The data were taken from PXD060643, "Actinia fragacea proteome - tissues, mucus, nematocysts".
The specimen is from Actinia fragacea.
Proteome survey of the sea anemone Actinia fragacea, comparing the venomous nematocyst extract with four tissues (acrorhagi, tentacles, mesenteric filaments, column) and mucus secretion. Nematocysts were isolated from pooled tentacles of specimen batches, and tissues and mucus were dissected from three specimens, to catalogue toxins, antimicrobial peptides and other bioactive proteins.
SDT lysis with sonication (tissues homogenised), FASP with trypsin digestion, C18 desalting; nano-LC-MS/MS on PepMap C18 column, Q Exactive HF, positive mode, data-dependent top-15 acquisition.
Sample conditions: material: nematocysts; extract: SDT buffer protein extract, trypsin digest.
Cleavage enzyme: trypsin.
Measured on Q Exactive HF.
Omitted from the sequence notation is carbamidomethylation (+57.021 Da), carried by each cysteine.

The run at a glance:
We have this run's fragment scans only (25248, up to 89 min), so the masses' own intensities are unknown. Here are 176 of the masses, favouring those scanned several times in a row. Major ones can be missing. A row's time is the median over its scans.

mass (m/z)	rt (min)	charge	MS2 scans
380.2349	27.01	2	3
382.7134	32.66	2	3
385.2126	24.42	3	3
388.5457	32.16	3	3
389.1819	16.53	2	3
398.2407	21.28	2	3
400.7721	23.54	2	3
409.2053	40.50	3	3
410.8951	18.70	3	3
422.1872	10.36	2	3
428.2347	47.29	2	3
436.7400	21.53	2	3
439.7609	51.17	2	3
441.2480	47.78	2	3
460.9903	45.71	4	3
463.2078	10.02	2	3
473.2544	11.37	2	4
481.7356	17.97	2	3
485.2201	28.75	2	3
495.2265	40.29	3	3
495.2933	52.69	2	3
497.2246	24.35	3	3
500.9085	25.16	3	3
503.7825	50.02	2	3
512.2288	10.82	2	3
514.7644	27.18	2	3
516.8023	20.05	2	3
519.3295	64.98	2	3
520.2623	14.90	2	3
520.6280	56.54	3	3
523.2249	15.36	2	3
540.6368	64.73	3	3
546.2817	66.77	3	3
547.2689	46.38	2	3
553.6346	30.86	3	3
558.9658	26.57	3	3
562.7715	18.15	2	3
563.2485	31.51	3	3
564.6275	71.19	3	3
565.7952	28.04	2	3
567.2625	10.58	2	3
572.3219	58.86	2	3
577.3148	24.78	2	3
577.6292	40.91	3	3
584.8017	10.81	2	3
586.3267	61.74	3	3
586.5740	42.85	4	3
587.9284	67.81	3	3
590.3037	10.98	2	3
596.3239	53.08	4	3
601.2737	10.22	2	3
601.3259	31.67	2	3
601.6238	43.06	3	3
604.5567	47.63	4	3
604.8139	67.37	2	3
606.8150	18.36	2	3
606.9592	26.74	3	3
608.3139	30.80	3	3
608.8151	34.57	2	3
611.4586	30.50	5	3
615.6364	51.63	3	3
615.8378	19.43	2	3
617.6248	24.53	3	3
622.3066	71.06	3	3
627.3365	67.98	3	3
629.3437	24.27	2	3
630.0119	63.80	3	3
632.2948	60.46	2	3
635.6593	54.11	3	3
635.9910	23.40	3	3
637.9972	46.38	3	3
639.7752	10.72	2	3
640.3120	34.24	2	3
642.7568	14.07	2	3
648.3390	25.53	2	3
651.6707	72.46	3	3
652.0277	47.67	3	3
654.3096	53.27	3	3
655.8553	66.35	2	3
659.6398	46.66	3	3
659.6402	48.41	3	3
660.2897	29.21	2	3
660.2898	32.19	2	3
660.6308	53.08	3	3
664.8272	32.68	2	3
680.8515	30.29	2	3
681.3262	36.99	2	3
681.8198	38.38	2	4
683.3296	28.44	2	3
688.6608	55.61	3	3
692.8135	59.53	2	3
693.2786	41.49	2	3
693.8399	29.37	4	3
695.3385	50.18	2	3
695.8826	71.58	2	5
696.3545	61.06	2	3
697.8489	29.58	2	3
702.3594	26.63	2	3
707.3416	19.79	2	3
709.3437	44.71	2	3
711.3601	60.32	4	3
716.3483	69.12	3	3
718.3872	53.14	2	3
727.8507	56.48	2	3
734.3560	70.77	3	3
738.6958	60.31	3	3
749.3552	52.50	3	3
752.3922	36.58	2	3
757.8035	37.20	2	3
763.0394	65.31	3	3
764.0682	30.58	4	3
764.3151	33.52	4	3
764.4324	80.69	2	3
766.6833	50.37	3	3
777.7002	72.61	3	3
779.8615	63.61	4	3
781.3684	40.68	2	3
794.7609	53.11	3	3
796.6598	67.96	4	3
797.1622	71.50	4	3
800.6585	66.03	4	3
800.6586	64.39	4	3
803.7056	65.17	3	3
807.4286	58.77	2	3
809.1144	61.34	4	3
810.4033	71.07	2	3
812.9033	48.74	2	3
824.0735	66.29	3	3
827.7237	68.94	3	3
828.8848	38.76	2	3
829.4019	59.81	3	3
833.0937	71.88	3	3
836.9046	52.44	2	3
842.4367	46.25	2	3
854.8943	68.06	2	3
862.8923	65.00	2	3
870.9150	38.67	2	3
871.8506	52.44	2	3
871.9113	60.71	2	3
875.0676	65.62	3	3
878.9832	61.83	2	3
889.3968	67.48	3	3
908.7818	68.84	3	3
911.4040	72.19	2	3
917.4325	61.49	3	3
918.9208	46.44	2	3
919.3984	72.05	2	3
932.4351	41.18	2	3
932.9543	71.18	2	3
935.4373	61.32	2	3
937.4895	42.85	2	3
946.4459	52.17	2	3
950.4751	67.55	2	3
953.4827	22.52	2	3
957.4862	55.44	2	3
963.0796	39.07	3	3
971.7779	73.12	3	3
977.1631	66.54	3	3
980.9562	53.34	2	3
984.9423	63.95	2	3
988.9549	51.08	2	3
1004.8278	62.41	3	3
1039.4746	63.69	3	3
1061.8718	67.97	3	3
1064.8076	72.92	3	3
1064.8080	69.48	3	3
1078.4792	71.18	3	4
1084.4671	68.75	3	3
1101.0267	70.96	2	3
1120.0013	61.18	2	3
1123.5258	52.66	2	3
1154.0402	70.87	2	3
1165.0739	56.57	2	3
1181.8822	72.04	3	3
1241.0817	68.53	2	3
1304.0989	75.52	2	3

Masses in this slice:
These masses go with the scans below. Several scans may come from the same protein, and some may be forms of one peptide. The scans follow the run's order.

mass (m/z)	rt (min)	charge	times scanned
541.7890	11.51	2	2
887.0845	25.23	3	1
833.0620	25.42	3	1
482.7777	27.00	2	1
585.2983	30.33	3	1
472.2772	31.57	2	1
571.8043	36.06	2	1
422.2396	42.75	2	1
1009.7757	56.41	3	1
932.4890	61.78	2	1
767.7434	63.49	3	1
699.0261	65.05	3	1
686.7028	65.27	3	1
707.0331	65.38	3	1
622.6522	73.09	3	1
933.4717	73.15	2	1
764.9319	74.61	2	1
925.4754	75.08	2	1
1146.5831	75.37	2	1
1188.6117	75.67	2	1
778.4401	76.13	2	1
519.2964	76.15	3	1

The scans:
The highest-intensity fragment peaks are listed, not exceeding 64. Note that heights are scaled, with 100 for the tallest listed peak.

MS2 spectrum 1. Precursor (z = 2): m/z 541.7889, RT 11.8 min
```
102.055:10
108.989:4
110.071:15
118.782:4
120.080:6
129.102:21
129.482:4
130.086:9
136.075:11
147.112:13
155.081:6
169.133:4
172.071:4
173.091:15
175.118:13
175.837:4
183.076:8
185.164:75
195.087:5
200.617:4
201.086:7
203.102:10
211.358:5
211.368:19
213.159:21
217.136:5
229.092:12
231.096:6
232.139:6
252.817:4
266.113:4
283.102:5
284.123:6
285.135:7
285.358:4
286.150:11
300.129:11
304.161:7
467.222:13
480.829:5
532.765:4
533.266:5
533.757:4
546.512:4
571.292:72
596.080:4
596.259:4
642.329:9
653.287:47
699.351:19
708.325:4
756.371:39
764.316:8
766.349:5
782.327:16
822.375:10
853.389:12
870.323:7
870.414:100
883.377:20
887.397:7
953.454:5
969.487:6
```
Matched peaks: 172.071 [internal NG]; 175.118 [y1]; 185.164 [a2]; 213.159 [b2]; 229.092 [internal NGG]; 232.139 [y2]; 286.150 [y5 2+]; 300.129 [internal NQG]; 571.292 [y5]; 642.329 [y6]; 699.351 [y7]; 756.371 [y8]; 853.389 [y9-NH3]; 870.414 [y9]; 969.487 [y10]
Peptide call: LVNGGAPNQGR (99%)
Protein: Deleted in malignant brain tumors 1 protein-like (LOC116299051, A0A6P8I4Q3, Actinia tenebrosa)

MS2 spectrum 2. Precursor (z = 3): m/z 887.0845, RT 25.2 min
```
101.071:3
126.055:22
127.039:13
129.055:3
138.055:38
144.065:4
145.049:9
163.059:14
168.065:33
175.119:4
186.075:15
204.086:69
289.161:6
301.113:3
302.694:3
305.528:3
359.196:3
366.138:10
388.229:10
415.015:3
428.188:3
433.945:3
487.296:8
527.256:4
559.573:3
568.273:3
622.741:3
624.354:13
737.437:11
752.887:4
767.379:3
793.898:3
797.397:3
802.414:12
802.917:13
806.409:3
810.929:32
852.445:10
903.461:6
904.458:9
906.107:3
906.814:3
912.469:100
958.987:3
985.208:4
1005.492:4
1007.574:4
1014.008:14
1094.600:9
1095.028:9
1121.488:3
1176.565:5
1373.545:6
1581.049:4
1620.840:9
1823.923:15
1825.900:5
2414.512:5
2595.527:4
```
Matched peaks: 101.071 [imm. Q]; 138.055 [HexNAc fragment oxonium]; 144.065 [HexNAc fragment oxonium]; 168.065 [HexNAc-2H2O oxonium]; 175.119 [y1]; 186.075 [HexNAc-H2O oxonium]; 204.086 [HexNAc oxonium]; 289.161 [y2]; 366.138 [HexHexNAc oxonium]; 388.229 [y3]; 428.188 [internal NQNA]; 487.296 [y4]; 527.256 [b5]; 624.354 [y5]; 737.437 [y6]; 752.887 [y14-NH3 2+]; 810.929 [Y0 2+]; 912.469 [Y1 2+]; 1007.574 [y9]; 1014.008 [Y2 2+]; 1094.600 [y10]; 1095.028 [Y3 2+]; 1620.840 [Y0]; 1823.923 [Y1]
Peptide call: VNQNASNGVIHVVNR carrying about 1038 Da of N-glycan of unsettled composition (90%)
Protein: LOW QUALITY PROTEIN: transforming growth factor-beta-induced protein ig-h3-like (LOC116308386, A0A6P8JA81, Actinia tenebrosa)

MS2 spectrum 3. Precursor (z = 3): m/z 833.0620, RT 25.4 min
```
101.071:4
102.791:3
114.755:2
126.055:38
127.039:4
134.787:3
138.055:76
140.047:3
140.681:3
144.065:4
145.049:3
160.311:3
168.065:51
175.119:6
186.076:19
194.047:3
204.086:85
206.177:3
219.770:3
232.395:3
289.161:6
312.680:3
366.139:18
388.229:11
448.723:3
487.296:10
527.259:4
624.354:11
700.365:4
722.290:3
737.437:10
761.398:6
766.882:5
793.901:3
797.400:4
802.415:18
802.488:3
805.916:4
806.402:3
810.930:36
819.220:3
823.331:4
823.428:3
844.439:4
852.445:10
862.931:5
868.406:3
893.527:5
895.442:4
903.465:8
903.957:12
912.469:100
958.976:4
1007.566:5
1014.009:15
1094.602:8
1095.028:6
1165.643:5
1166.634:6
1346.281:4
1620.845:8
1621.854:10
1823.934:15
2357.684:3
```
Matched peaks: 101.071 [imm. Q]; 138.055 [HexNAc fragment oxonium]; 144.065 [HexNAc fragment oxonium]; 168.065 [HexNAc-2H2O oxonium]; 175.119 [y1]; 186.076 [HexNAc-H2O oxonium]; 204.086 [HexNAc oxonium]; 289.161 [y2]; 312.680 [y5 2+]; 366.139 [HexHexNAc oxonium]; 388.229 [y3]; 487.296 [y4]; 527.259 [b5]; 624.354 [y5]; 737.437 [y6]; 761.398 [y14 2+]; 810.930 [Y0 2+]; 893.527 [y8]; 912.469 [Y1 2+]; 1007.566 [y9]; 1014.009 [Y2 2+]; 1094.602 [y10]; 1095.028 [Y3 2+]; 1165.643 [y11]; 1620.845 [Y0]; 1621.854 [Y0 isotope]; 1823.934 [Y1]
Peptide call: VNQNASNGVIHVVNR carrying about 876 Da of N-glycan of unsettled composition (90%)
Protein: LOW QUALITY PROTEIN: transforming growth factor-beta-induced protein ig-h3-like (LOC116308386, A0A6P8JA81, Actinia tenebrosa)

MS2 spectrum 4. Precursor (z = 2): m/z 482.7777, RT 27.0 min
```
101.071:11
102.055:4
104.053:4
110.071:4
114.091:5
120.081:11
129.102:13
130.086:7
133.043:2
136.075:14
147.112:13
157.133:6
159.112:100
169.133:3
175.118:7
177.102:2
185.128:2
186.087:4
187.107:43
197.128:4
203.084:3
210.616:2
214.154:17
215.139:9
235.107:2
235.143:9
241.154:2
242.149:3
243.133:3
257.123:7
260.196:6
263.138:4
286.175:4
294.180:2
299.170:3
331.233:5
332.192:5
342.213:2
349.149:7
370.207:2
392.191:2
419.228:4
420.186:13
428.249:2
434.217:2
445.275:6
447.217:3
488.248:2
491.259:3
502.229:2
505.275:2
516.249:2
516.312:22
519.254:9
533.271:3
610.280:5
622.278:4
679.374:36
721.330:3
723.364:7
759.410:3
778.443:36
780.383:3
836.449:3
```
Matched peaks: 129.102 [y1-H2O]; 130.086 [y1-NH3]; 136.075 [imm. Y]; 147.112 [y1]; 157.133 [internal AI-CO]; 159.112 [a2]; 185.128 [internal AI]; 186.087 [internal AN]; 187.107 [b2]; 235.107 [internal YA]; 235.143 [internal VY-CO]; 257.123 [internal ANA]; 260.196 [y2]; 263.138 [internal VY]; 286.175 [b3]; 299.170 [internal NAI]; 331.233 [y3]; 349.149 [internal YAN]; 370.207 [internal ANAI]; 420.186 [internal YANA]; 428.249 [y4-NH3]; 445.275 [y4]; 516.312 [y5]; 679.374 [y6]; 778.443 [y7]
Peptide call: SVVYANAIK (99%)
Protein: LOW QUALITY PROTEIN: transforming growth factor-beta-induced protein ig-h3-like (LOC116308386, A0A6P8JA81, Actinia tenebrosa)

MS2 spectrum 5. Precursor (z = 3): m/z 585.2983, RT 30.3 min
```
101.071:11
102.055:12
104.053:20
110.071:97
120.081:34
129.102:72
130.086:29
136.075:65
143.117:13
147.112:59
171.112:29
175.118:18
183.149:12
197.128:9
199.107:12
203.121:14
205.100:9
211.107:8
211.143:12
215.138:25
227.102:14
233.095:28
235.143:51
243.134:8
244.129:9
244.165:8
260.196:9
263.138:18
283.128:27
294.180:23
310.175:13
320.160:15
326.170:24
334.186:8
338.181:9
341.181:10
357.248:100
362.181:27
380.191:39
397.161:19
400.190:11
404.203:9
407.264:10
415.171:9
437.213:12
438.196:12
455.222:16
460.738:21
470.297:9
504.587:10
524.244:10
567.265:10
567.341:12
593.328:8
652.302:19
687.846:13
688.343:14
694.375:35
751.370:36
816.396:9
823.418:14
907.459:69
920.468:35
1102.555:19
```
Matched peaks: 102.055 [a1]; 110.071 [imm. H]; 120.081 [imm. F]; 129.102 [y1-H2O]; 130.086 [y1-NH3]; 147.112 [y1]; 215.138 [a2]; 243.134 [b2]; 294.180 [y2]; 341.181 [internal PDK]; 362.181 [b3-H2O]; 380.191 [b3]; 407.264 [y3]; 455.222 [internal PDKN]; 460.738 [y8 2+]; 504.587 [y13 3+]; 593.328 [y5]; 687.846 [y12 2+]; 688.343 [y12 2+ isotope]; 694.375 [y6]; 816.396 [b7-H2O]; 823.418 [y7]; 920.468 [y8]
Peptide call: ELHPDKNPETGELFK (99%)
Protein: DnaJ homolog subfamily A member 2-like (LOC116301870, A0A6P8IJI2, Actinia tenebrosa)

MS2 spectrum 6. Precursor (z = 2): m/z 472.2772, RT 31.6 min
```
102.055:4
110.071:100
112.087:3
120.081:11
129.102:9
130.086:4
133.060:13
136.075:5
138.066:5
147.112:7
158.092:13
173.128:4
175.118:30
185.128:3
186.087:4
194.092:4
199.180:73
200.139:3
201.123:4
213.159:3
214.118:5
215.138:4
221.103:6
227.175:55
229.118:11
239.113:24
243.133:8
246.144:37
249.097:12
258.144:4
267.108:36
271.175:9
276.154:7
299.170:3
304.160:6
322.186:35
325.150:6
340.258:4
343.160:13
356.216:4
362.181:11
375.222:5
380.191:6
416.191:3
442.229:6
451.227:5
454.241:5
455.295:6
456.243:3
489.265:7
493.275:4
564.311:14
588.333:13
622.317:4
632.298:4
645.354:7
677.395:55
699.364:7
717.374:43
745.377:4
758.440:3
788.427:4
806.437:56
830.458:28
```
Matched peaks: 102.055 [imm. E]; 129.102 [y1-H2O]; 130.086 [y1-NH3]; 147.112 [y1]; 199.180 [a2]; 227.175 [b2]; 258.144 [y2-H2O]; 276.154 [y2]; 325.150 [internal EVN-H2O]; 343.160 [internal EVN]; 356.216 [b3]; 375.222 [y3]; 442.229 [internal EVNV]; 456.243 [internal LEVN]; 489.265 [y4]; 588.333 [y5]; 699.364 [y6-H2O]; 717.374 [y6]; 830.458 [y7]
Peptide call: ILEVNVEK (99%)
Protein: DnaJ homolog subfamily A member 2-like (LOC116301870, A0A6P8IJI2, Actinia tenebrosa)
Likely co-fragmented peptide: HELIEFR/2 at m/z 472.25, with 175.118 [y1]; 267.108 [b2]; 322.186 [y2]; 380.191 [b3]; 451.227 [y3]; 493.275 [b4]; 564.311 [y4]; 622.317 [b5]; 677.395 [y5]; 806.437 [y6]

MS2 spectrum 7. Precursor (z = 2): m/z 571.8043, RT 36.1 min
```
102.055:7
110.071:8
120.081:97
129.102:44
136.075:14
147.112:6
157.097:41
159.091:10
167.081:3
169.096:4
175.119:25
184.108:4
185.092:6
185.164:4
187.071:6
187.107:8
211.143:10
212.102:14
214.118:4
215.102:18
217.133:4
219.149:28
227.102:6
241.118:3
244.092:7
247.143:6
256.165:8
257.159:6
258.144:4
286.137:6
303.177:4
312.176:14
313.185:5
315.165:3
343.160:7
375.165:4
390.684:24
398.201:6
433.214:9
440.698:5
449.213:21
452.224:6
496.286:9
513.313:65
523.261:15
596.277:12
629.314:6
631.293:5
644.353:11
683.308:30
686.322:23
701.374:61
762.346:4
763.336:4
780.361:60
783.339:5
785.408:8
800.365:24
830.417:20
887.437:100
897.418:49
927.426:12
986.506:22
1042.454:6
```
Matched peaks: 102.055 [imm. E]; 129.102 [a2]; 157.097 [b2]; 175.119 [y1]; 244.092 [internal GEG]; 256.165 [b3]; 286.137 [internal VGE]; 303.177 [y2]; 313.185 [b4]; 343.160 [internal VGEG]; 496.286 [y4-NH3]; 513.313 [y4]; 644.353 [y5]; 701.374 [y6]; 830.417 [y7]; 887.437 [y8]; 986.506 [y9]
Peptide call: GVVGEGMPLQR (99%)
Protein: DnaJ homolog subfamily A member 2-like (LOC116301870, A0A6P8IJI2, Actinia tenebrosa)
Likely co-fragmented peptide: FVPNYANYR/2 at m/z 572.28, with 247.143 [b2]; 452.224 [y3]; 523.261 [y4]; 686.322 [y5]; 800.365 [y6]; 897.418 [y7]

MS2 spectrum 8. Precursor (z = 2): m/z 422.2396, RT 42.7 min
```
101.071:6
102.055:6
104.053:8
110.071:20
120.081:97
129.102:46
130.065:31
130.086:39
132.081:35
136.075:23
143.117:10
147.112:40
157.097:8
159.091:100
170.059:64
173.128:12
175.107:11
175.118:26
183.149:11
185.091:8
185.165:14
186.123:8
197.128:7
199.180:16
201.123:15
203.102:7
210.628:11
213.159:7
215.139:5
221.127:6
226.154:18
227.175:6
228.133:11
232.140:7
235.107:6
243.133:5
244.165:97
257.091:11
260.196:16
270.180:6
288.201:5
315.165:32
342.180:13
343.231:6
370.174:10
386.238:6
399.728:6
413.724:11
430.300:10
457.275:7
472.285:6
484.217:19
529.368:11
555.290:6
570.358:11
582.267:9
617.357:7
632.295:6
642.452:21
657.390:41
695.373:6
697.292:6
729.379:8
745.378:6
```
Matched peaks: 129.102 [y1-H2O]; 130.086 [y1-NH3]; 147.112 [y1]; 159.091 [imm. W]; 226.154 [y2-H2O]; 244.165 [y2]; 315.165 [internal SIN]; 343.231 [y3]; 413.724 [parent-NH3 2+]; 457.275 [y4]; 484.217 [b4-NH3]; 570.358 [y5]; 657.390 [y6]
Peptide call: WSINVPK (99%)
Protein: Uncharacterized protein LOC116286537 (LOC116286537, A0A6P8GXE9, Actinia tenebrosa)

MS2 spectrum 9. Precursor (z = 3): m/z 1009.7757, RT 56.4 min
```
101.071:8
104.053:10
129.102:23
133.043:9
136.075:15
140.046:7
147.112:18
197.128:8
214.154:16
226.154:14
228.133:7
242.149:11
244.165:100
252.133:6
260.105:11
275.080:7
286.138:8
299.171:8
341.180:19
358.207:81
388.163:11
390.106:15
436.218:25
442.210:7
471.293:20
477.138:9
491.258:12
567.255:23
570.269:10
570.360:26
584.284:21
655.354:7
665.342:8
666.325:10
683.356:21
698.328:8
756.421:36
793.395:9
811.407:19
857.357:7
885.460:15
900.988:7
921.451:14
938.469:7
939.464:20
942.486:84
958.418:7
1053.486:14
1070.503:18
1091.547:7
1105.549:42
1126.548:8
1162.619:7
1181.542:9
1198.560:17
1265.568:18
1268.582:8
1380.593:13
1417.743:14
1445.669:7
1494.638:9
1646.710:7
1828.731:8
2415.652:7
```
Matched peaks: 101.071 [a1]; 104.053 [imm. M]; 129.102 [y1-H2O]; 133.043 [imm. C(cam)]; 136.075 [imm. Y]; 147.112 [y1]; 214.154 [a2]; 226.154 [y2-H2O]; 228.133 [internal VQ]; 242.149 [b2]; 244.165 [y2]; 260.105 [internal QM]; 275.080 [internal CN]; 286.138 [internal GEV]; 299.171 [b3]; 341.180 [y3-NH3]; 358.207 [y3]; 388.163 [internal QQM]; 390.106 [internal CND]; 436.218 [b5-NH3]; 471.293 [y4]; 477.138 [internal SCND]; 567.255 [b6-NH3]; 570.360 [y5]; 584.284 [b6]; 655.354 [a7]; 665.342 [b7-H2O]; 666.325 [b7-NH3]; 683.356 [b7]; 756.421 [y7]; 793.395 [b8-H2O]; 811.407 [b8]; 885.460 [y8]; 921.451 [b9-H2O]; 939.464 [b9]; 942.486 [y9]; 1053.486 [b10-NH3]; 1070.503 [b10]; 1105.549 [y10]; 1181.542 [b11-NH3]; 1198.560 [b11]; 1265.568 [y11]; 1268.582 [b12-NH3]; 1380.593 [y12]; 1494.638 [y13]; 1646.710 [b15]; 1828.731 [y16]
Peptide call: QIGPGMVQQMQSSCNDCYGEGEVINPK with an M+1 precursor (99%)
Protein: DnaJ homolog subfamily A member 2-like (LOC116301870, A0A6P8IJI2, Actinia tenebrosa)

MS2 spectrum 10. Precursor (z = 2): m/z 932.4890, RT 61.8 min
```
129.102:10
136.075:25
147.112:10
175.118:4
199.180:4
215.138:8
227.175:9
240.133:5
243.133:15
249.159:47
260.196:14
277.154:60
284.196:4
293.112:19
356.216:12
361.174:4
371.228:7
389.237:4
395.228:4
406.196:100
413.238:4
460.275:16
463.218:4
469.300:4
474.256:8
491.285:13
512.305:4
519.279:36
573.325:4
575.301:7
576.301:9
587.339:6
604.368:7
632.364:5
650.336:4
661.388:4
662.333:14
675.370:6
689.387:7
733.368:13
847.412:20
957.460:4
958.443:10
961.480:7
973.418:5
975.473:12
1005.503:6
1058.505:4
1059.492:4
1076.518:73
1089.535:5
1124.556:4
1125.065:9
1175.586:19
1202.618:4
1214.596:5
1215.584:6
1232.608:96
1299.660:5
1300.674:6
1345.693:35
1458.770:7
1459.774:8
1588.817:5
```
Matched peaks: 129.102 [y1-H2O]; 136.075 [imm. Y]; 147.112 [y1]; 199.180 [internal LL-CO]; 215.138 [internal EL-CO]; 227.175 [internal LL]; 243.133 [internal EL]; 249.159 [a2]; 260.196 [y2]; 277.154 [b2]; 284.196 [internal LLG]; 293.112 [internal YE]; 356.216 [internal ELL]; 371.228 [y3-H2O]; 389.237 [y3]; 406.196 [b3]; 413.238 [internal ELLG]; 460.275 [y4]; 491.285 [a4]; 519.279 [b4]; 575.301 [y5]; 604.368 [a5]; 632.364 [b5]; 661.388 [a6]; 662.333 [y6]; 689.387 [b6]; 733.368 [y7]; 847.412 [y8]; 957.460 [y9-H2O]; 958.443 [y9-NH3]; 975.473 [y9]; 1058.505 [y10-H2O]; 1059.492 [y10-NH3]; 1076.518 [y10]; 1175.586 [y11]; 1214.596 [y12-H2O]; 1215.584 [y12-NH3]; 1232.608 [y12]; 1345.693 [y13]; 1458.770 [y14]; 1459.774 [y14 isotope]
Peptide call: LYELLGVTQNASDAEIK (99%)
Protein: DnaJ homolog subfamily A member 2-like (LOC116301870, A0A6P8IJI2, Actinia tenebrosa)

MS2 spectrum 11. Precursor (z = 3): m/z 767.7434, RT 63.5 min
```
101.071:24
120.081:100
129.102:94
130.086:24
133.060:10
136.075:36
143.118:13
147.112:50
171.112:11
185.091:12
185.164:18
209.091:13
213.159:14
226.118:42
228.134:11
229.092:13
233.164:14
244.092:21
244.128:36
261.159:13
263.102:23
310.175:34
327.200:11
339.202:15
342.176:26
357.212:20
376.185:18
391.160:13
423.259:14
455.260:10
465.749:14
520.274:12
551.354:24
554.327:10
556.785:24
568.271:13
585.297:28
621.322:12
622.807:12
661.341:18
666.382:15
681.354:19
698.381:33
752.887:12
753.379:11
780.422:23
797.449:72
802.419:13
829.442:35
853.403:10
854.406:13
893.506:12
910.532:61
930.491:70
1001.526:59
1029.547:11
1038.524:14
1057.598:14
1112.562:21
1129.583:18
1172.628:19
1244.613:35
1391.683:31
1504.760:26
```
Matched peaks: 101.071 [imm. Q]; 120.081 [imm. F]; 129.102 [y1-H2O]; 130.086 [y1-NH3]; 136.075 [imm. Y]; 147.112 [y1]; 185.164 [internal LV-CO]; 213.159 [internal LV]; 226.118 [b2-H2O]; 228.134 [internal LN]; 229.092 [internal NN]; 233.164 [internal LF-CO]; 244.092 [internal DQ]; 244.128 [b2]; 261.159 [internal LF]; 263.102 [internal FD]; 310.175 [y2]; 327.200 [internal NLV]; 339.202 [b3-H2O]; 342.176 [internal LNN]; 357.212 [b3]; 376.185 [internal LFD]; 391.160 [internal FDQ]; 423.259 [y3]; 455.260 [internal LNNL]; 465.749 [y7 2+]; 520.274 [internal YDKL]; 551.354 [y4]; 556.785 [y9-NH3 2+]; 568.271 [b5-NH3]; 585.297 [b5]; 622.807 [y10 2+]; 666.382 [y5]; 681.354 [b6-NH3]; 698.381 [b6]; 752.887 [y12 2+]; 780.422 [b7-NH3]; 797.449 [b7]; 802.419 [y13 2+]; 829.442 [y6]; 893.506 [b8-NH3]; 910.532 [b8]; 930.491 [y7]; 1001.526 [y8]; 1029.547 [y17 2+]; 1057.598 [b9]; 1112.562 [y9-NH3]; 1129.583 [y9]; 1172.628 [b10]; 1244.613 [y10]; 1391.683 [y11]; 1504.760 [y12]
Peptide call: DKLNNLVLFDQATYDKLYK (99%)
Protein: 40S ribosomal protein S25 (LOC116303144, A0A6P8INN0, Actinia tenebrosa)

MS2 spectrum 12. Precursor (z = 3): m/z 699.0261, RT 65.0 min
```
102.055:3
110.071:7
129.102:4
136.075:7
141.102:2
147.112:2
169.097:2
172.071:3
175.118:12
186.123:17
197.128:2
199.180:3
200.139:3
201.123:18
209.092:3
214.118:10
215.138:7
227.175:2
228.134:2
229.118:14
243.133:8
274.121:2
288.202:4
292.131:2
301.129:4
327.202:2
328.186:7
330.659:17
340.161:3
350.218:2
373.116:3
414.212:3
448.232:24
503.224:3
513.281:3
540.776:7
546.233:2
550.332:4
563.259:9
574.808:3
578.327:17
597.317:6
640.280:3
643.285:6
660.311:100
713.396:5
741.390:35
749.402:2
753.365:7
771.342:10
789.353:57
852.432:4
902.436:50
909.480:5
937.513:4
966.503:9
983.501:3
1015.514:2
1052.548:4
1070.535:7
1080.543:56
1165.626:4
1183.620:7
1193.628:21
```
Matched peaks: 102.055 [imm. E]; 110.071 [imm. H]; 136.075 [imm. Y]; 141.102 [internal PA-CO]; 169.097 [internal PA]; 172.071 [internal GN]; 175.118 [y1]; 199.180 [internal II-CO]; 200.139 [internal NI-CO]; 201.123 [a2]; 215.138 [internal IE-CO]; 227.175 [internal II]; 228.134 [internal NI]; 229.118 [b2]; 243.133 [internal IE]; 274.121 [internal CI]; 288.202 [y2]; 301.129 [internal HY]; 328.186 [b3]; 330.659 [y5 2+]; 340.161 [internal PAGN]; 350.218 [internal VLH]; 373.116 [internal PDC]; 414.212 [internal LHY]; 448.232 [y3]; 513.281 [internal VLHY]; 540.776 [b10 2+]; 546.233 [y4-NH3]; 550.332 [a5]; 563.259 [y4]; 578.327 [b5]; 597.317 [b11 2+]; 643.285 [y5-NH3]; 660.311 [y5]; 713.396 [a6]; 741.390 [b6]; 771.342 [y6-H2O]; 789.353 [y6]; 902.436 [y7]; 909.480 [b8]; 966.503 [b9]; 1015.514 [y8]; 1052.548 [a10]; 1080.543 [b10]; 1165.626 [a11]; 1193.628 [b11]
Peptide call: DLVLHYPAGNIIEPDCIR (99%)
Protein: DnaJ homolog subfamily A member 2-like (LOC116301870, A0A6P8IJI2, Actinia tenebrosa)

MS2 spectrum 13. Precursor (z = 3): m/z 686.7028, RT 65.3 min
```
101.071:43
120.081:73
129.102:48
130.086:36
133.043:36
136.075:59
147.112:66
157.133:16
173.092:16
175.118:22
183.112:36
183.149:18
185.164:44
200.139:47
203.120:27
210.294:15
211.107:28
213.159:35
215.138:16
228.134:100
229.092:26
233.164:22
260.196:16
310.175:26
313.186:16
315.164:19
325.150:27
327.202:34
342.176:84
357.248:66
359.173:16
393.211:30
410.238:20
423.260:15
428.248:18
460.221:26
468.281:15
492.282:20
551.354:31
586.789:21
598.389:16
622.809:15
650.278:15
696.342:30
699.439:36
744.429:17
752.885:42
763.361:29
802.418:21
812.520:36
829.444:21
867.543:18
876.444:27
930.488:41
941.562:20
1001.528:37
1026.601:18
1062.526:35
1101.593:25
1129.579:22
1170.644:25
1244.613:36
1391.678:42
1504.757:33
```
Compared with scan 11, the neutral mass is about 243.12 Da lighter. Shared peaks include scan 11's y8, y9, y10, y10 2+, y11, y12, y12 2+ and y13 2+. Shifted by that mass: that scan's b5 to 342.176 (b3 here).
Matched peaks: 101.071 [imm. Q]; 120.081 [imm. F]; 129.102 [y1-H2O]; 130.086 [y1-NH3]; 136.075 [imm. Y]; 147.112 [y1]; 173.092 [internal AT]; 185.164 [internal LV-CO]; 200.139 [a2]; 211.107 [b2-NH3]; 213.159 [internal LV]; 228.134 [b2]; 229.092 [internal NN]; 310.175 [y2]; 325.150 [b3-NH3]; 327.202 [internal NLV]; 342.176 [b3]; 423.260 [y3]; 551.354 [y4]; 622.809 [y10 2+]; 696.342 [y11 2+]; 752.885 [y12 2+]; 802.418 [y13 2+]; 829.444 [y6]; 930.488 [y7]; 1001.528 [y8]; 1129.579 [y9]; 1244.613 [y10]; 1391.678 [y11]; 1504.757 [y12]
Peptide call: LNNLVLFDQATYDKLYK (99%)
Protein: 40S ribosomal protein S25 (LOC116303144, A0A6P8INN0, Actinia tenebrosa)

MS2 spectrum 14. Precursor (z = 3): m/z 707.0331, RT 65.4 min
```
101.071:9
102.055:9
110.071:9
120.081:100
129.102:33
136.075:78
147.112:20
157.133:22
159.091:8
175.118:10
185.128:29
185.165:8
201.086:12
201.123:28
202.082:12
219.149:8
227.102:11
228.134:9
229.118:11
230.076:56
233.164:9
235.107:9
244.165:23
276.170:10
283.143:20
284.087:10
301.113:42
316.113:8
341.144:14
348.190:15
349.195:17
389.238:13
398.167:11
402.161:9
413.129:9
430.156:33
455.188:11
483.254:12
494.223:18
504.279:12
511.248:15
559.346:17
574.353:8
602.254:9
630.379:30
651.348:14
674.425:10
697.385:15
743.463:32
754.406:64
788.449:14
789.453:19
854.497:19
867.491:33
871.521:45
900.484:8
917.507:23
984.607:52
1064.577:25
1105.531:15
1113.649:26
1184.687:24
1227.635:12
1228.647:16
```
Matched peaks: 102.055 [imm. E]; 120.081 [imm. F]; 129.102 [y1-H2O]; 147.112 [y1]; 244.165 [y2]; 276.170 [b2]; 341.144 [internal PEN]; 349.195 [y6 2+]; 398.167 [internal GPEN]; 455.188 [internal PENN]; 504.279 [b4]; 602.254 [internal PENNF]; 651.348 [b5]; 697.385 [y6]; 754.406 [y7]; 867.491 [y8]; 1105.531 [b9]
Peptide call: FKVEFPENNFIGPENIPK (99%)
Protein: DnaJ homolog subfamily A member 2-like (LOC116301870, A0A6P8IJI2, Actinia tenebrosa)

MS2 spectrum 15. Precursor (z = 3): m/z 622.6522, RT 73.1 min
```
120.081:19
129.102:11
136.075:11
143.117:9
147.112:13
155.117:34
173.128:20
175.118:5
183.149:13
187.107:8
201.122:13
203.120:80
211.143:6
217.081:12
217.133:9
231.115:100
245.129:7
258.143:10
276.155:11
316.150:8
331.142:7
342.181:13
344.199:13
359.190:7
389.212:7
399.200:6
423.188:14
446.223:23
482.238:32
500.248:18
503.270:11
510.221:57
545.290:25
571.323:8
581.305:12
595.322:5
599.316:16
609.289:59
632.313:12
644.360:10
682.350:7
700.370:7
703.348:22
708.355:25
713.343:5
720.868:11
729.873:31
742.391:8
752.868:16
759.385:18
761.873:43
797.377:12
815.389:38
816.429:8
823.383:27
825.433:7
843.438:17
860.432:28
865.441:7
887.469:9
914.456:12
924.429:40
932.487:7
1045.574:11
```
Matched peaks: 120.081 [imm. F]; 129.102 [y1-H2O]; 147.112 [y1]; 173.128 [internal TV-CO]; 183.149 [internal IP-CO]; 187.107 [internal VS]; 201.122 [internal TV]; 203.120 [a2]; 211.143 [internal IP]; 217.081 [internal TD]; 231.115 [b2]; 245.129 [internal MI]; 258.143 [y2-H2O]; 276.155 [y2]; 316.150 [internal VTD]; 342.181 [internal MIP]; 344.199 [b3]; 359.190 [y3-CH4SO]; 399.200 [internal PPFG]; 423.188 [y3]; 446.223 [y4-CH4SO]; 500.248 [internal PPFGT]; 510.221 [y4]; 545.290 [y5-CH4SO]; 599.316 [internal PPFGTV]; 609.289 [y5]; 644.360 [y6-CH4SO]; 708.355 [y6]; 713.343 [y13 2+]; 729.873 [y14-CH4SO 2+]; 742.391 [b7]; 752.868 [y14-H2O 2+]; 759.385 [y7-CH4SO]; 761.873 [y14 2+]; 823.383 [y7]; 825.433 [b8-H2O]; 843.438 [b8]; 860.432 [y8-CH4SO]; 924.429 [y8]
Peptide call: VMIPPFGTVTDVVSM(ox)EK (99%)
Protein: LOW QUALITY PROTEIN: transforming growth factor-beta-induced protein ig-h3-like (LOC116308386, A0A6P8JA81, Actinia tenebrosa)

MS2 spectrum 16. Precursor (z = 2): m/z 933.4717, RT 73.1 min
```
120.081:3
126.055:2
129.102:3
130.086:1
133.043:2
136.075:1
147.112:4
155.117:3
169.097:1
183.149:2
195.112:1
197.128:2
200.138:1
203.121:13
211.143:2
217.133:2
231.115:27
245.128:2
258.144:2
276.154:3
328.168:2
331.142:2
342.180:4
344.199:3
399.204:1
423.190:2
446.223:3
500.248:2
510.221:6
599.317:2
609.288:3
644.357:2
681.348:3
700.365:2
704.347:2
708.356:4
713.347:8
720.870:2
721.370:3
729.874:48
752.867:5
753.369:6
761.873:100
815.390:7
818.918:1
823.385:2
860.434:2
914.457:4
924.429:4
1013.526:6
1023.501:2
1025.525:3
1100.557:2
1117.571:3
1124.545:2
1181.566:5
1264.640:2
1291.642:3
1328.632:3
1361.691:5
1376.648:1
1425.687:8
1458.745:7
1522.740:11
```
Same neutral mass as scan 15, at another charge and at about the same time. Recurring here: that scan's y3, y4, y5, y6, y7, y8, y13 2+ and y14 2+.
Matched peaks: 120.081 [imm. F]; 129.102 [y1-H2O]; 130.086 [y1-NH3]; 147.112 [y1]; 183.149 [internal IP-CO]; 195.112 [internal PP]; 203.121 [a2]; 211.143 [internal IP]; 217.133 [internal PF-CO]; 231.115 [b2]; 245.128 [internal PF]; 258.144 [y2-H2O]; 276.154 [y2]; 342.180 [internal PPF]; 344.199 [b3]; 399.204 [internal PPFG]; 423.190 [y3]; 446.223 [y4-CH4SO]; 500.248 [internal PPFGT]; 510.221 [y4]; 599.317 [internal PPFGTV]; 609.288 [y5]; 644.357 [y6-CH4SO]; 681.348 [y13-CH4SO 2+]; 704.347 [y13-H2O 2+]; 708.356 [y6]; 713.347 [y13 2+]; 729.874 [y14-CH4SO 2+]; 752.867 [y14-H2O 2+]; 753.369 [y14-H2O 2+ isotope]; 761.873 [y14 2+]; 823.385 [y7]; 860.434 [y8-CH4SO]; 924.429 [y8]; 1023.501 [y9]; 1117.571 [y11-CH4SO]; 1124.545 [y10]; 1181.566 [y11]; 1264.640 [y12-CH4SO]; 1328.632 [y12]; 1361.691 [y13-CH4SO]; 1425.687 [y13]; 1458.745 [y14-CH4SO]; 1522.740 [y14]
Peptide call: VMIPPFGTVTDVVSM(ox)EK (99%)
Protein: LOW QUALITY PROTEIN: transforming growth factor-beta-induced protein ig-h3-like (LOC116308386, A0A6P8JA81, Actinia tenebrosa)

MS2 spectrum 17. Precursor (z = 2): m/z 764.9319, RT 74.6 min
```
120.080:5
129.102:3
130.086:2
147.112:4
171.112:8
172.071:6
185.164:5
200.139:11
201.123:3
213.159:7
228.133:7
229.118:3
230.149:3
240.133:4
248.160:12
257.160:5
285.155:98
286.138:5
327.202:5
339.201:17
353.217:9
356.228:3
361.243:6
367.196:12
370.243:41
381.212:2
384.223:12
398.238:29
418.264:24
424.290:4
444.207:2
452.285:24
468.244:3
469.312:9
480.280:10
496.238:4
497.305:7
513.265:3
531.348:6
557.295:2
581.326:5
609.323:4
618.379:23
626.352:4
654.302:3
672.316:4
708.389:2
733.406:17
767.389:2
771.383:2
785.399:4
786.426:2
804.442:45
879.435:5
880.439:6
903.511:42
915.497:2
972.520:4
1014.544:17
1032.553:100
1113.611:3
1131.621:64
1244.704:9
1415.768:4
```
Matched peaks: 129.102 [y1-H2O]; 130.086 [y1-NH3]; 147.112 [y1]; 171.112 [b2]; 172.071 [internal GN]; 185.164 [internal IV-CO]; 200.139 [internal NI-CO]; 201.123 [internal SL]; 213.159 [internal IV]; 228.133 [internal NI]; 229.118 [internal VE]; 230.149 [y2-H2O]; 248.160 [y2]; 257.160 [a3]; 285.155 [b3]; 286.138 [internal VAD]; 327.202 [internal NIV]; 361.243 [y3]; 370.243 [a4]; 381.212 [b4-NH3]; 384.223 [internal GNIV]; 398.238 [b4]; 418.264 [y4]; 469.312 [a5]; 480.280 [b5-NH3]; 497.305 [b5]; 531.348 [y5]; 609.323 [b6-NH3]; 618.379 [y6]; 626.352 [b6]; 708.389 [y14 2+]; 733.406 [y7]; 786.426 [y8-H2O]; 804.442 [y8]; 903.511 [y9]; 1014.544 [y10-H2O]; 1032.553 [y10]; 1113.611 [y11-H2O]; 1131.621 [y11]; 1244.704 [y12]; 1415.768 [y14]
Peptide call: LGNIVEVADSLGLTK (99%)
Protein: LOW QUALITY PROTEIN: transforming growth factor-beta-induced protein ig-h3-like (LOC116308386, A0A6P8JA81, Actinia tenebrosa)

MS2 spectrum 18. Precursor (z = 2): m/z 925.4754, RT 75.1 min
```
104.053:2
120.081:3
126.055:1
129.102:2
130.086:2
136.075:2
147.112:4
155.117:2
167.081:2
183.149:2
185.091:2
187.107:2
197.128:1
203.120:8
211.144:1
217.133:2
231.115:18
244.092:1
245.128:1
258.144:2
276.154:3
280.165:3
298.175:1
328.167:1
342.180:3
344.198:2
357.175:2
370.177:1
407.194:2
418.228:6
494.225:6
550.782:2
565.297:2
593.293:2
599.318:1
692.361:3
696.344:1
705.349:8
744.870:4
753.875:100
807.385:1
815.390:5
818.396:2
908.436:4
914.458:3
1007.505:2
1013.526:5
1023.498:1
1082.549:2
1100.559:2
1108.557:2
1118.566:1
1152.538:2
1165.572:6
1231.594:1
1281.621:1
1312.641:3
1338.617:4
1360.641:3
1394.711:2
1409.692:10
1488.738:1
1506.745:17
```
Relative to scan 16, the neutral mass is about 15.99 Da lighter. The peaks in common include scan 16's b2, b3, y1 and y2. Moved by the same mass: that scan's y3 to 407.194, y4 to 494.225, y5 to 593.293, y6 to 692.361, y7 to 807.385.
Matched peaks: 104.053 [imm. M]; 120.081 [imm. F]; 129.102 [y1-H2O]; 130.086 [y1-NH3]; 147.112 [y1]; 183.149 [internal IP-CO]; 187.107 [internal VS]; 203.120 [a2]; 211.144 [internal IP]; 217.133 [internal PF-CO]; 231.115 [b2]; 245.128 [internal PF]; 258.144 [y2-H2O]; 276.154 [y2]; 342.180 [internal PPF]; 344.198 [b3]; 407.194 [y3]; 494.225 [y4]; 593.293 [y5]; 599.318 [internal PPFGTV]; 692.361 [y6]; 696.344 [y13-H2O 2+]; 705.349 [y13 2+]; 744.870 [y14-H2O 2+]; 753.875 [y14 2+]; 807.385 [y7]; 908.436 [y8]; 1007.505 [y9]; 1108.557 [y10]; 1165.572 [y11]; 1312.641 [y12]; 1409.692 [y13]; 1488.738 [y14-H2O]; 1506.745 [y14]
Peptide call: VMIPPFGTVTDVVSMEK (99%)
Protein: LOW QUALITY PROTEIN: transforming growth factor-beta-induced protein ig-h3-like (LOC116308386, A0A6P8JA81, Actinia tenebrosa)

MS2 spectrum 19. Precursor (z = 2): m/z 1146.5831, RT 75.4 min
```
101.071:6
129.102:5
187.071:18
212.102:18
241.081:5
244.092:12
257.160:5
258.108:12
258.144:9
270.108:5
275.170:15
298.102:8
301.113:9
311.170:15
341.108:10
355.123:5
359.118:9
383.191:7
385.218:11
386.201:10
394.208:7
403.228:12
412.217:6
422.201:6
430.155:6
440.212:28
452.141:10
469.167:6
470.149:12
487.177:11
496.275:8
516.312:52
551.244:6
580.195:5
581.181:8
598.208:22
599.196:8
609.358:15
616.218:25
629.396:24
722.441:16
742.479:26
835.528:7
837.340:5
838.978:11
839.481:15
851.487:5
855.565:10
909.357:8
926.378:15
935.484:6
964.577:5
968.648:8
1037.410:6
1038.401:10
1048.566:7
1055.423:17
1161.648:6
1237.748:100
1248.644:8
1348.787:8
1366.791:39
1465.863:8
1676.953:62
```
Matched peaks: 101.071 [imm. Q]; 129.102 [y1-H2O]; 187.071 [b2]; 212.102 [internal PN]; 244.092 [b3]; 257.160 [y2-H2O]; 258.108 [internal QE]; 258.144 [y2-NH3]; 270.108 [internal PGD]; 275.170 [y2]; 301.113 [internal GDQ]; 311.170 [internal PNV]; 341.108 [b4-H2O]; 359.118 [b4]; 383.191 [internal VEPG]; 385.218 [y3-H2O]; 386.201 [y3-NH3]; 403.228 [y3]; 430.155 [internal EGDQ]; 440.212 [internal EPNV]; 469.167 [b5-H2O]; 470.149 [b5-NH3]; 487.177 [b5]; 496.275 [internal PGDII]; 516.312 [y4]; 598.208 [b6-H2O]; 599.196 [b6-NH3]; 609.358 [internal PGDIIL]; 616.218 [b6]; 629.396 [y5]; 742.479 [y6]; 838.978 [y15 2+]; 839.481 [y15 2+ isotope]; 855.565 [y7]; 909.357 [b9-NH3]; 926.378 [b9]; 968.648 [y8]; 1037.410 [b10-H2O]; 1038.401 [b10-NH3]; 1055.423 [b10]; 1237.748 [y11]; 1348.787 [y12-H2O]; 1366.791 [y12]; 1465.863 [y13]; 1676.953 [y15]
Peptide call: GEGDQEPNVEPGDIILILQQK (90%)
Protein: DnaJ homolog subfamily A member 2-like (LOC116301870, A0A6P8IJI2, Actinia tenebrosa)

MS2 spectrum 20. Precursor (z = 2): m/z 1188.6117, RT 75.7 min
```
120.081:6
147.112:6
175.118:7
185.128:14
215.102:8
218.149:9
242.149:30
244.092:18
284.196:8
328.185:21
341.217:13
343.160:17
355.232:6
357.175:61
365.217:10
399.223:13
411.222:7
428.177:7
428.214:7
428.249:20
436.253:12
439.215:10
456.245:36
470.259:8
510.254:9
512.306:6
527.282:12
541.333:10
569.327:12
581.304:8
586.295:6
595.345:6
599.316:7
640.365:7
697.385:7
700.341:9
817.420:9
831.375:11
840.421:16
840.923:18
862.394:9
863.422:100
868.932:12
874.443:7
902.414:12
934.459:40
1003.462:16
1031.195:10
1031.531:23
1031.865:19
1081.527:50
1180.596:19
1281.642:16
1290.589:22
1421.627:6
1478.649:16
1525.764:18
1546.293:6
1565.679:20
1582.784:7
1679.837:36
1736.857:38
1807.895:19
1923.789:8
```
Matched peaks: 120.081 [imm. F]; 147.112 [y1]; 185.128 [internal LA]; 215.102 [internal DV]; 218.149 [y2]; 242.149 [b2]; 244.092 [internal QD]; 284.196 [internal VLA]; 328.185 [internal DVL]; 341.217 [internal VLAG]; 343.160 [internal QDV]; 357.175 [b3]; 365.217 [y3]; 399.223 [internal DVLA]; 428.177 [internal PTNN(deam)]; 428.249 [a4]; 436.253 [y4]; 439.215 [b4-NH3]; 456.245 [b4]; 541.333 [a5]; 569.327 [b5]; 599.316 [internal PGPFTV]; 640.365 [b6]; 697.385 [b7]; 840.421 [y16 2+]; 840.923 [y16 2+ isotope]; 863.422 [y8]; 868.932 [y17 2+]; 934.459 [y9]; 1081.527 [y10]; 1180.596 [y11]; 1281.642 [y12]; 1525.764 [y14]; 1582.784 [y15]; 1679.837 [y16]; 1736.857 [y17]; 1807.895 [y18]
Peptide call: LQDVLAGPGPFTVFAPTNN(deam)AFAK (65%); else LQDVLAGPGPFTVFAPTN(deam)NAFAK (35%)
Protein: LOW QUALITY PROTEIN: transforming growth factor-beta-induced protein ig-h3-like (LOC116308386, A0A6P8JA81, Actinia tenebrosa)

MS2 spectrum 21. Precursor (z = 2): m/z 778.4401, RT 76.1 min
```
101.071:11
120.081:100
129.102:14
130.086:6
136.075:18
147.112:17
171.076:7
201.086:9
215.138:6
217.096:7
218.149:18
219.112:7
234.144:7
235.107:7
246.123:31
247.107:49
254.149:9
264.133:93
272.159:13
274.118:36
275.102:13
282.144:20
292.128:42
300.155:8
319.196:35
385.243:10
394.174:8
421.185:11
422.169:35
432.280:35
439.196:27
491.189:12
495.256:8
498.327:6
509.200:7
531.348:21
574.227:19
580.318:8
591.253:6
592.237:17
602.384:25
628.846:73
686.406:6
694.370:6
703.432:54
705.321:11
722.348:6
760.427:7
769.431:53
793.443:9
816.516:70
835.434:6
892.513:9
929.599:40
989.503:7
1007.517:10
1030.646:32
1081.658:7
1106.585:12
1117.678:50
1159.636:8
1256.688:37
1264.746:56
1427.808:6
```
Matched peaks: 101.071 [a1]; 120.081 [imm. F]; 129.102 [y1-H2O]; 130.086 [y1-NH3]; 136.075 [imm. Y]; 147.112 [y1]; 215.138 [internal TL]; 217.096 [internal FS-H2O]; 218.149 [y2]; 235.107 [internal FS]; 254.149 [internal TAV-H2O]; 264.133 [a2]; 272.159 [internal TAV]; 274.118 [b2-H2O]; 275.102 [b2-NH3]; 292.128 [b2]; 319.196 [y3]; 385.243 [internal LTAV]; 421.185 [b3-H2O]; 422.169 [b3-NH3]; 432.280 [y4]; 439.196 [b3]; 509.200 [b4-NH3]; 531.348 [y5]; 602.384 [y6]; 686.406 [y7-NH3]; 703.432 [y7]; 722.348 [b6-H2O]; 769.431 [parent-H2O 2+]; 816.516 [y8]; 835.434 [b7-H2O]; 929.599 [y9]; 1007.517 [b9-H2O]; 1030.646 [y10]; 1106.585 [b10-H2O]; 1117.678 [y11]; 1264.746 [y12]; 1427.808 [y13]
Peptide call: QYFSTLLTAVLTAK (99%)
Protein: LOW QUALITY PROTEIN: transforming growth factor-beta-induced protein ig-h3-like (LOC116308386, A0A6P8JA81, Actinia tenebrosa)

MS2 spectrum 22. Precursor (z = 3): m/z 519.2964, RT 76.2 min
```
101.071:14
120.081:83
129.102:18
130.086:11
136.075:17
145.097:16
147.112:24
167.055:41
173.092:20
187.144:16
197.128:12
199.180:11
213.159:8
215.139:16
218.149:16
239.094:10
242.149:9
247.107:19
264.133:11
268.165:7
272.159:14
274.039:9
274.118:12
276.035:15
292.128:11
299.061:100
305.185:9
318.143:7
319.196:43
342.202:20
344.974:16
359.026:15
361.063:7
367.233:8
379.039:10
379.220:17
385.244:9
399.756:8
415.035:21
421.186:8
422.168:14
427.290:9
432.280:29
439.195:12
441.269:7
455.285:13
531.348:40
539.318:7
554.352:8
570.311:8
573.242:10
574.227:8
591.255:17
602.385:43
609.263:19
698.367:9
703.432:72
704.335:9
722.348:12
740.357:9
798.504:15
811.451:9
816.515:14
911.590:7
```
The same neutral mass as scan 21, in a different charge state and at about the same time. Recurring here: scan 21's y1, y2, y3, y4, y5, y6, y7 and y8.
Matched peaks: 101.071 [a1]; 120.081 [imm. F]; 129.102 [y1-H2O]; 130.086 [y1-NH3]; 136.075 [imm. Y]; 145.097 [internal TA-CO]; 147.112 [y1]; 173.092 [internal TA]; 187.144 [internal TL-CO]; 197.128 [internal TL-H2O]; 213.159 [internal VL]; 215.139 [internal TL]; 218.149 [y2]; 264.133 [a2]; 272.159 [internal TAV]; 274.118 [b2-H2O]; 292.128 [b2]; 319.196 [y3]; 385.244 [internal LTAV]; 399.756 [y8-H2O 2+]; 421.186 [b3-H2O]; 422.168 [b3-NH3]; 432.280 [y4]; 439.195 [b3]; 531.348 [y5]; 602.385 [y6]; 609.263 [b5-H2O]; 703.432 [y7]; 722.348 [b6-H2O]; 740.357 [b6]; 798.504 [y8-H2O]; 816.515 [y8]; 911.590 [y9-H2O]
Peptide call: QYFSTLLTAVLTAK (99%)
Protein: LOW QUALITY PROTEIN: transforming growth factor-beta-induced protein ig-h3-like (LOC116308386, A0A6P8JA81, Actinia tenebrosa)

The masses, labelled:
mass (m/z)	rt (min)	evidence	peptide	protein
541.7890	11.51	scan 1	LVNGGAPNQGR	Deleted in malignant brain tumors 1 protein-like (A0A6P8I4Q3)
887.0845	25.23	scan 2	VNQNASNGVIHVVNR, glycosylated (about 1038 Da of glycan, composition uncertain)	LOW QUALITY PROTEIN: transforming growth factor-beta-induced protein ig-h3-like (A0A6P8JA81)
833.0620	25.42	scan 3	VNQNASNGVIHVVNR, glycosylated (about 876 Da of glycan, composition uncertain)	LOW QUALITY PROTEIN: transforming growth factor-beta-induced protein ig-h3-like (A0A6P8JA81)
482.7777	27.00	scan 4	SVVYANAIK	LOW QUALITY PROTEIN: transforming growth factor-beta-induced protein ig-h3-like (A0A6P8JA81)
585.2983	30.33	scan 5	ELHPDKNPETGELFK	DnaJ homolog subfamily A member 2-like (A0A6P8IJI2)
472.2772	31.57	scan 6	ILEVNVEK	DnaJ homolog subfamily A member 2-like (A0A6P8IJI2)
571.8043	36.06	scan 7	GVVGEGMPLQR	DnaJ homolog subfamily A member 2-like (A0A6P8IJI2)
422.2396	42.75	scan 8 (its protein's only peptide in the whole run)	WSINVPK	Uncharacterized protein LOC116286537 (A0A6P8GXE9) (rests on one peptide)
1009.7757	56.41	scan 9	QIGPGMVQQMQSSCNDCYGEGEVINPK with an M+1 precursor	DnaJ homolog subfamily A member 2-like (A0A6P8IJI2)
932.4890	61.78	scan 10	LYELLGVTQNASDAEIK	DnaJ homolog subfamily A member 2-like (A0A6P8IJI2)
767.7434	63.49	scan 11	DKLNNLVLFDQATYDKLYK	40S ribosomal protein S25 (A0A6P8INN0)
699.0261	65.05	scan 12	DLVLHYPAGNIIEPDCIR	DnaJ homolog subfamily A member 2-like (A0A6P8IJI2)
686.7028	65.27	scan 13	LNNLVLFDQATYDKLYK	40S ribosomal protein S25 (A0A6P8INN0)
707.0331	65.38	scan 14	FKVEFPENNFIGPENIPK	DnaJ homolog subfamily A member 2-like (A0A6P8IJI2)
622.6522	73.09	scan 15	VMIPPFGTVTDVVSM(ox)EK	LOW QUALITY PROTEIN: transforming growth factor-beta-induced protein ig-h3-like (A0A6P8JA81)
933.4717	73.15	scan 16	VMIPPFGTVTDVVSM(ox)EK	LOW QUALITY PROTEIN: transforming growth factor-beta-induced protein ig-h3-like (A0A6P8JA81)
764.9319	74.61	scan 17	LGNIVEVADSLGLTK	LOW QUALITY PROTEIN: transforming growth factor-beta-induced protein ig-h3-like (A0A6P8JA81)
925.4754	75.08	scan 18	VMIPPFGTVTDVVSMEK	LOW QUALITY PROTEIN: transforming growth factor-beta-induced protein ig-h3-like (A0A6P8JA81)
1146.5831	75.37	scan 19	GEGDQEPNVEPGDIILILQQK	DnaJ homolog subfamily A member 2-like (A0A6P8IJI2)
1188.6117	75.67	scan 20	LQDVLAGPGPFTVFAPTNN(deam)AFAK (site uncertain)	LOW QUALITY PROTEIN: transforming growth factor-beta-induced protein ig-h3-like (A0A6P8JA81)
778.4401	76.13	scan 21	QYFSTLLTAVLTAK	LOW QUALITY PROTEIN: transforming growth factor-beta-induced protein ig-h3-like (A0A6P8JA81)
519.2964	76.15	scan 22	QYFSTLLTAVLTAK	LOW QUALITY PROTEIN: transforming growth factor-beta-induced protein ig-h3-like (A0A6P8JA81)

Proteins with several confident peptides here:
- Scans 2, 3, 4, 15, 16, 17, 18, 20, 21 and 22: 6 peptides of LOW QUALITY PROTEIN: transforming growth factor-beta-induced protein ig-h3-like (LOC116308386, A0A6P8JA81, Actinia tenebrosa). These scans cover residues 107-115, 146-214 and 355-369 of its 588 residues.
- Scans 5, 6, 7, 9, 10, 12, 14 and 19: 8 peptides of DnaJ homolog subfamily A member 2-like (LOC116301870, A0A6P8IJI2, Actinia tenebrosa). These scans cover residues 6-22, 31-45, 171-197, 214-221, 233-253, 291-319 and 331-348 of its 408 residues.
- Scans 11 and 13: 2 peptides of 40S ribosomal protein S25 (LOC116303144, A0A6P8INN0, Actinia tenebrosa). These scans cover residues 40-58 of its 118 residues.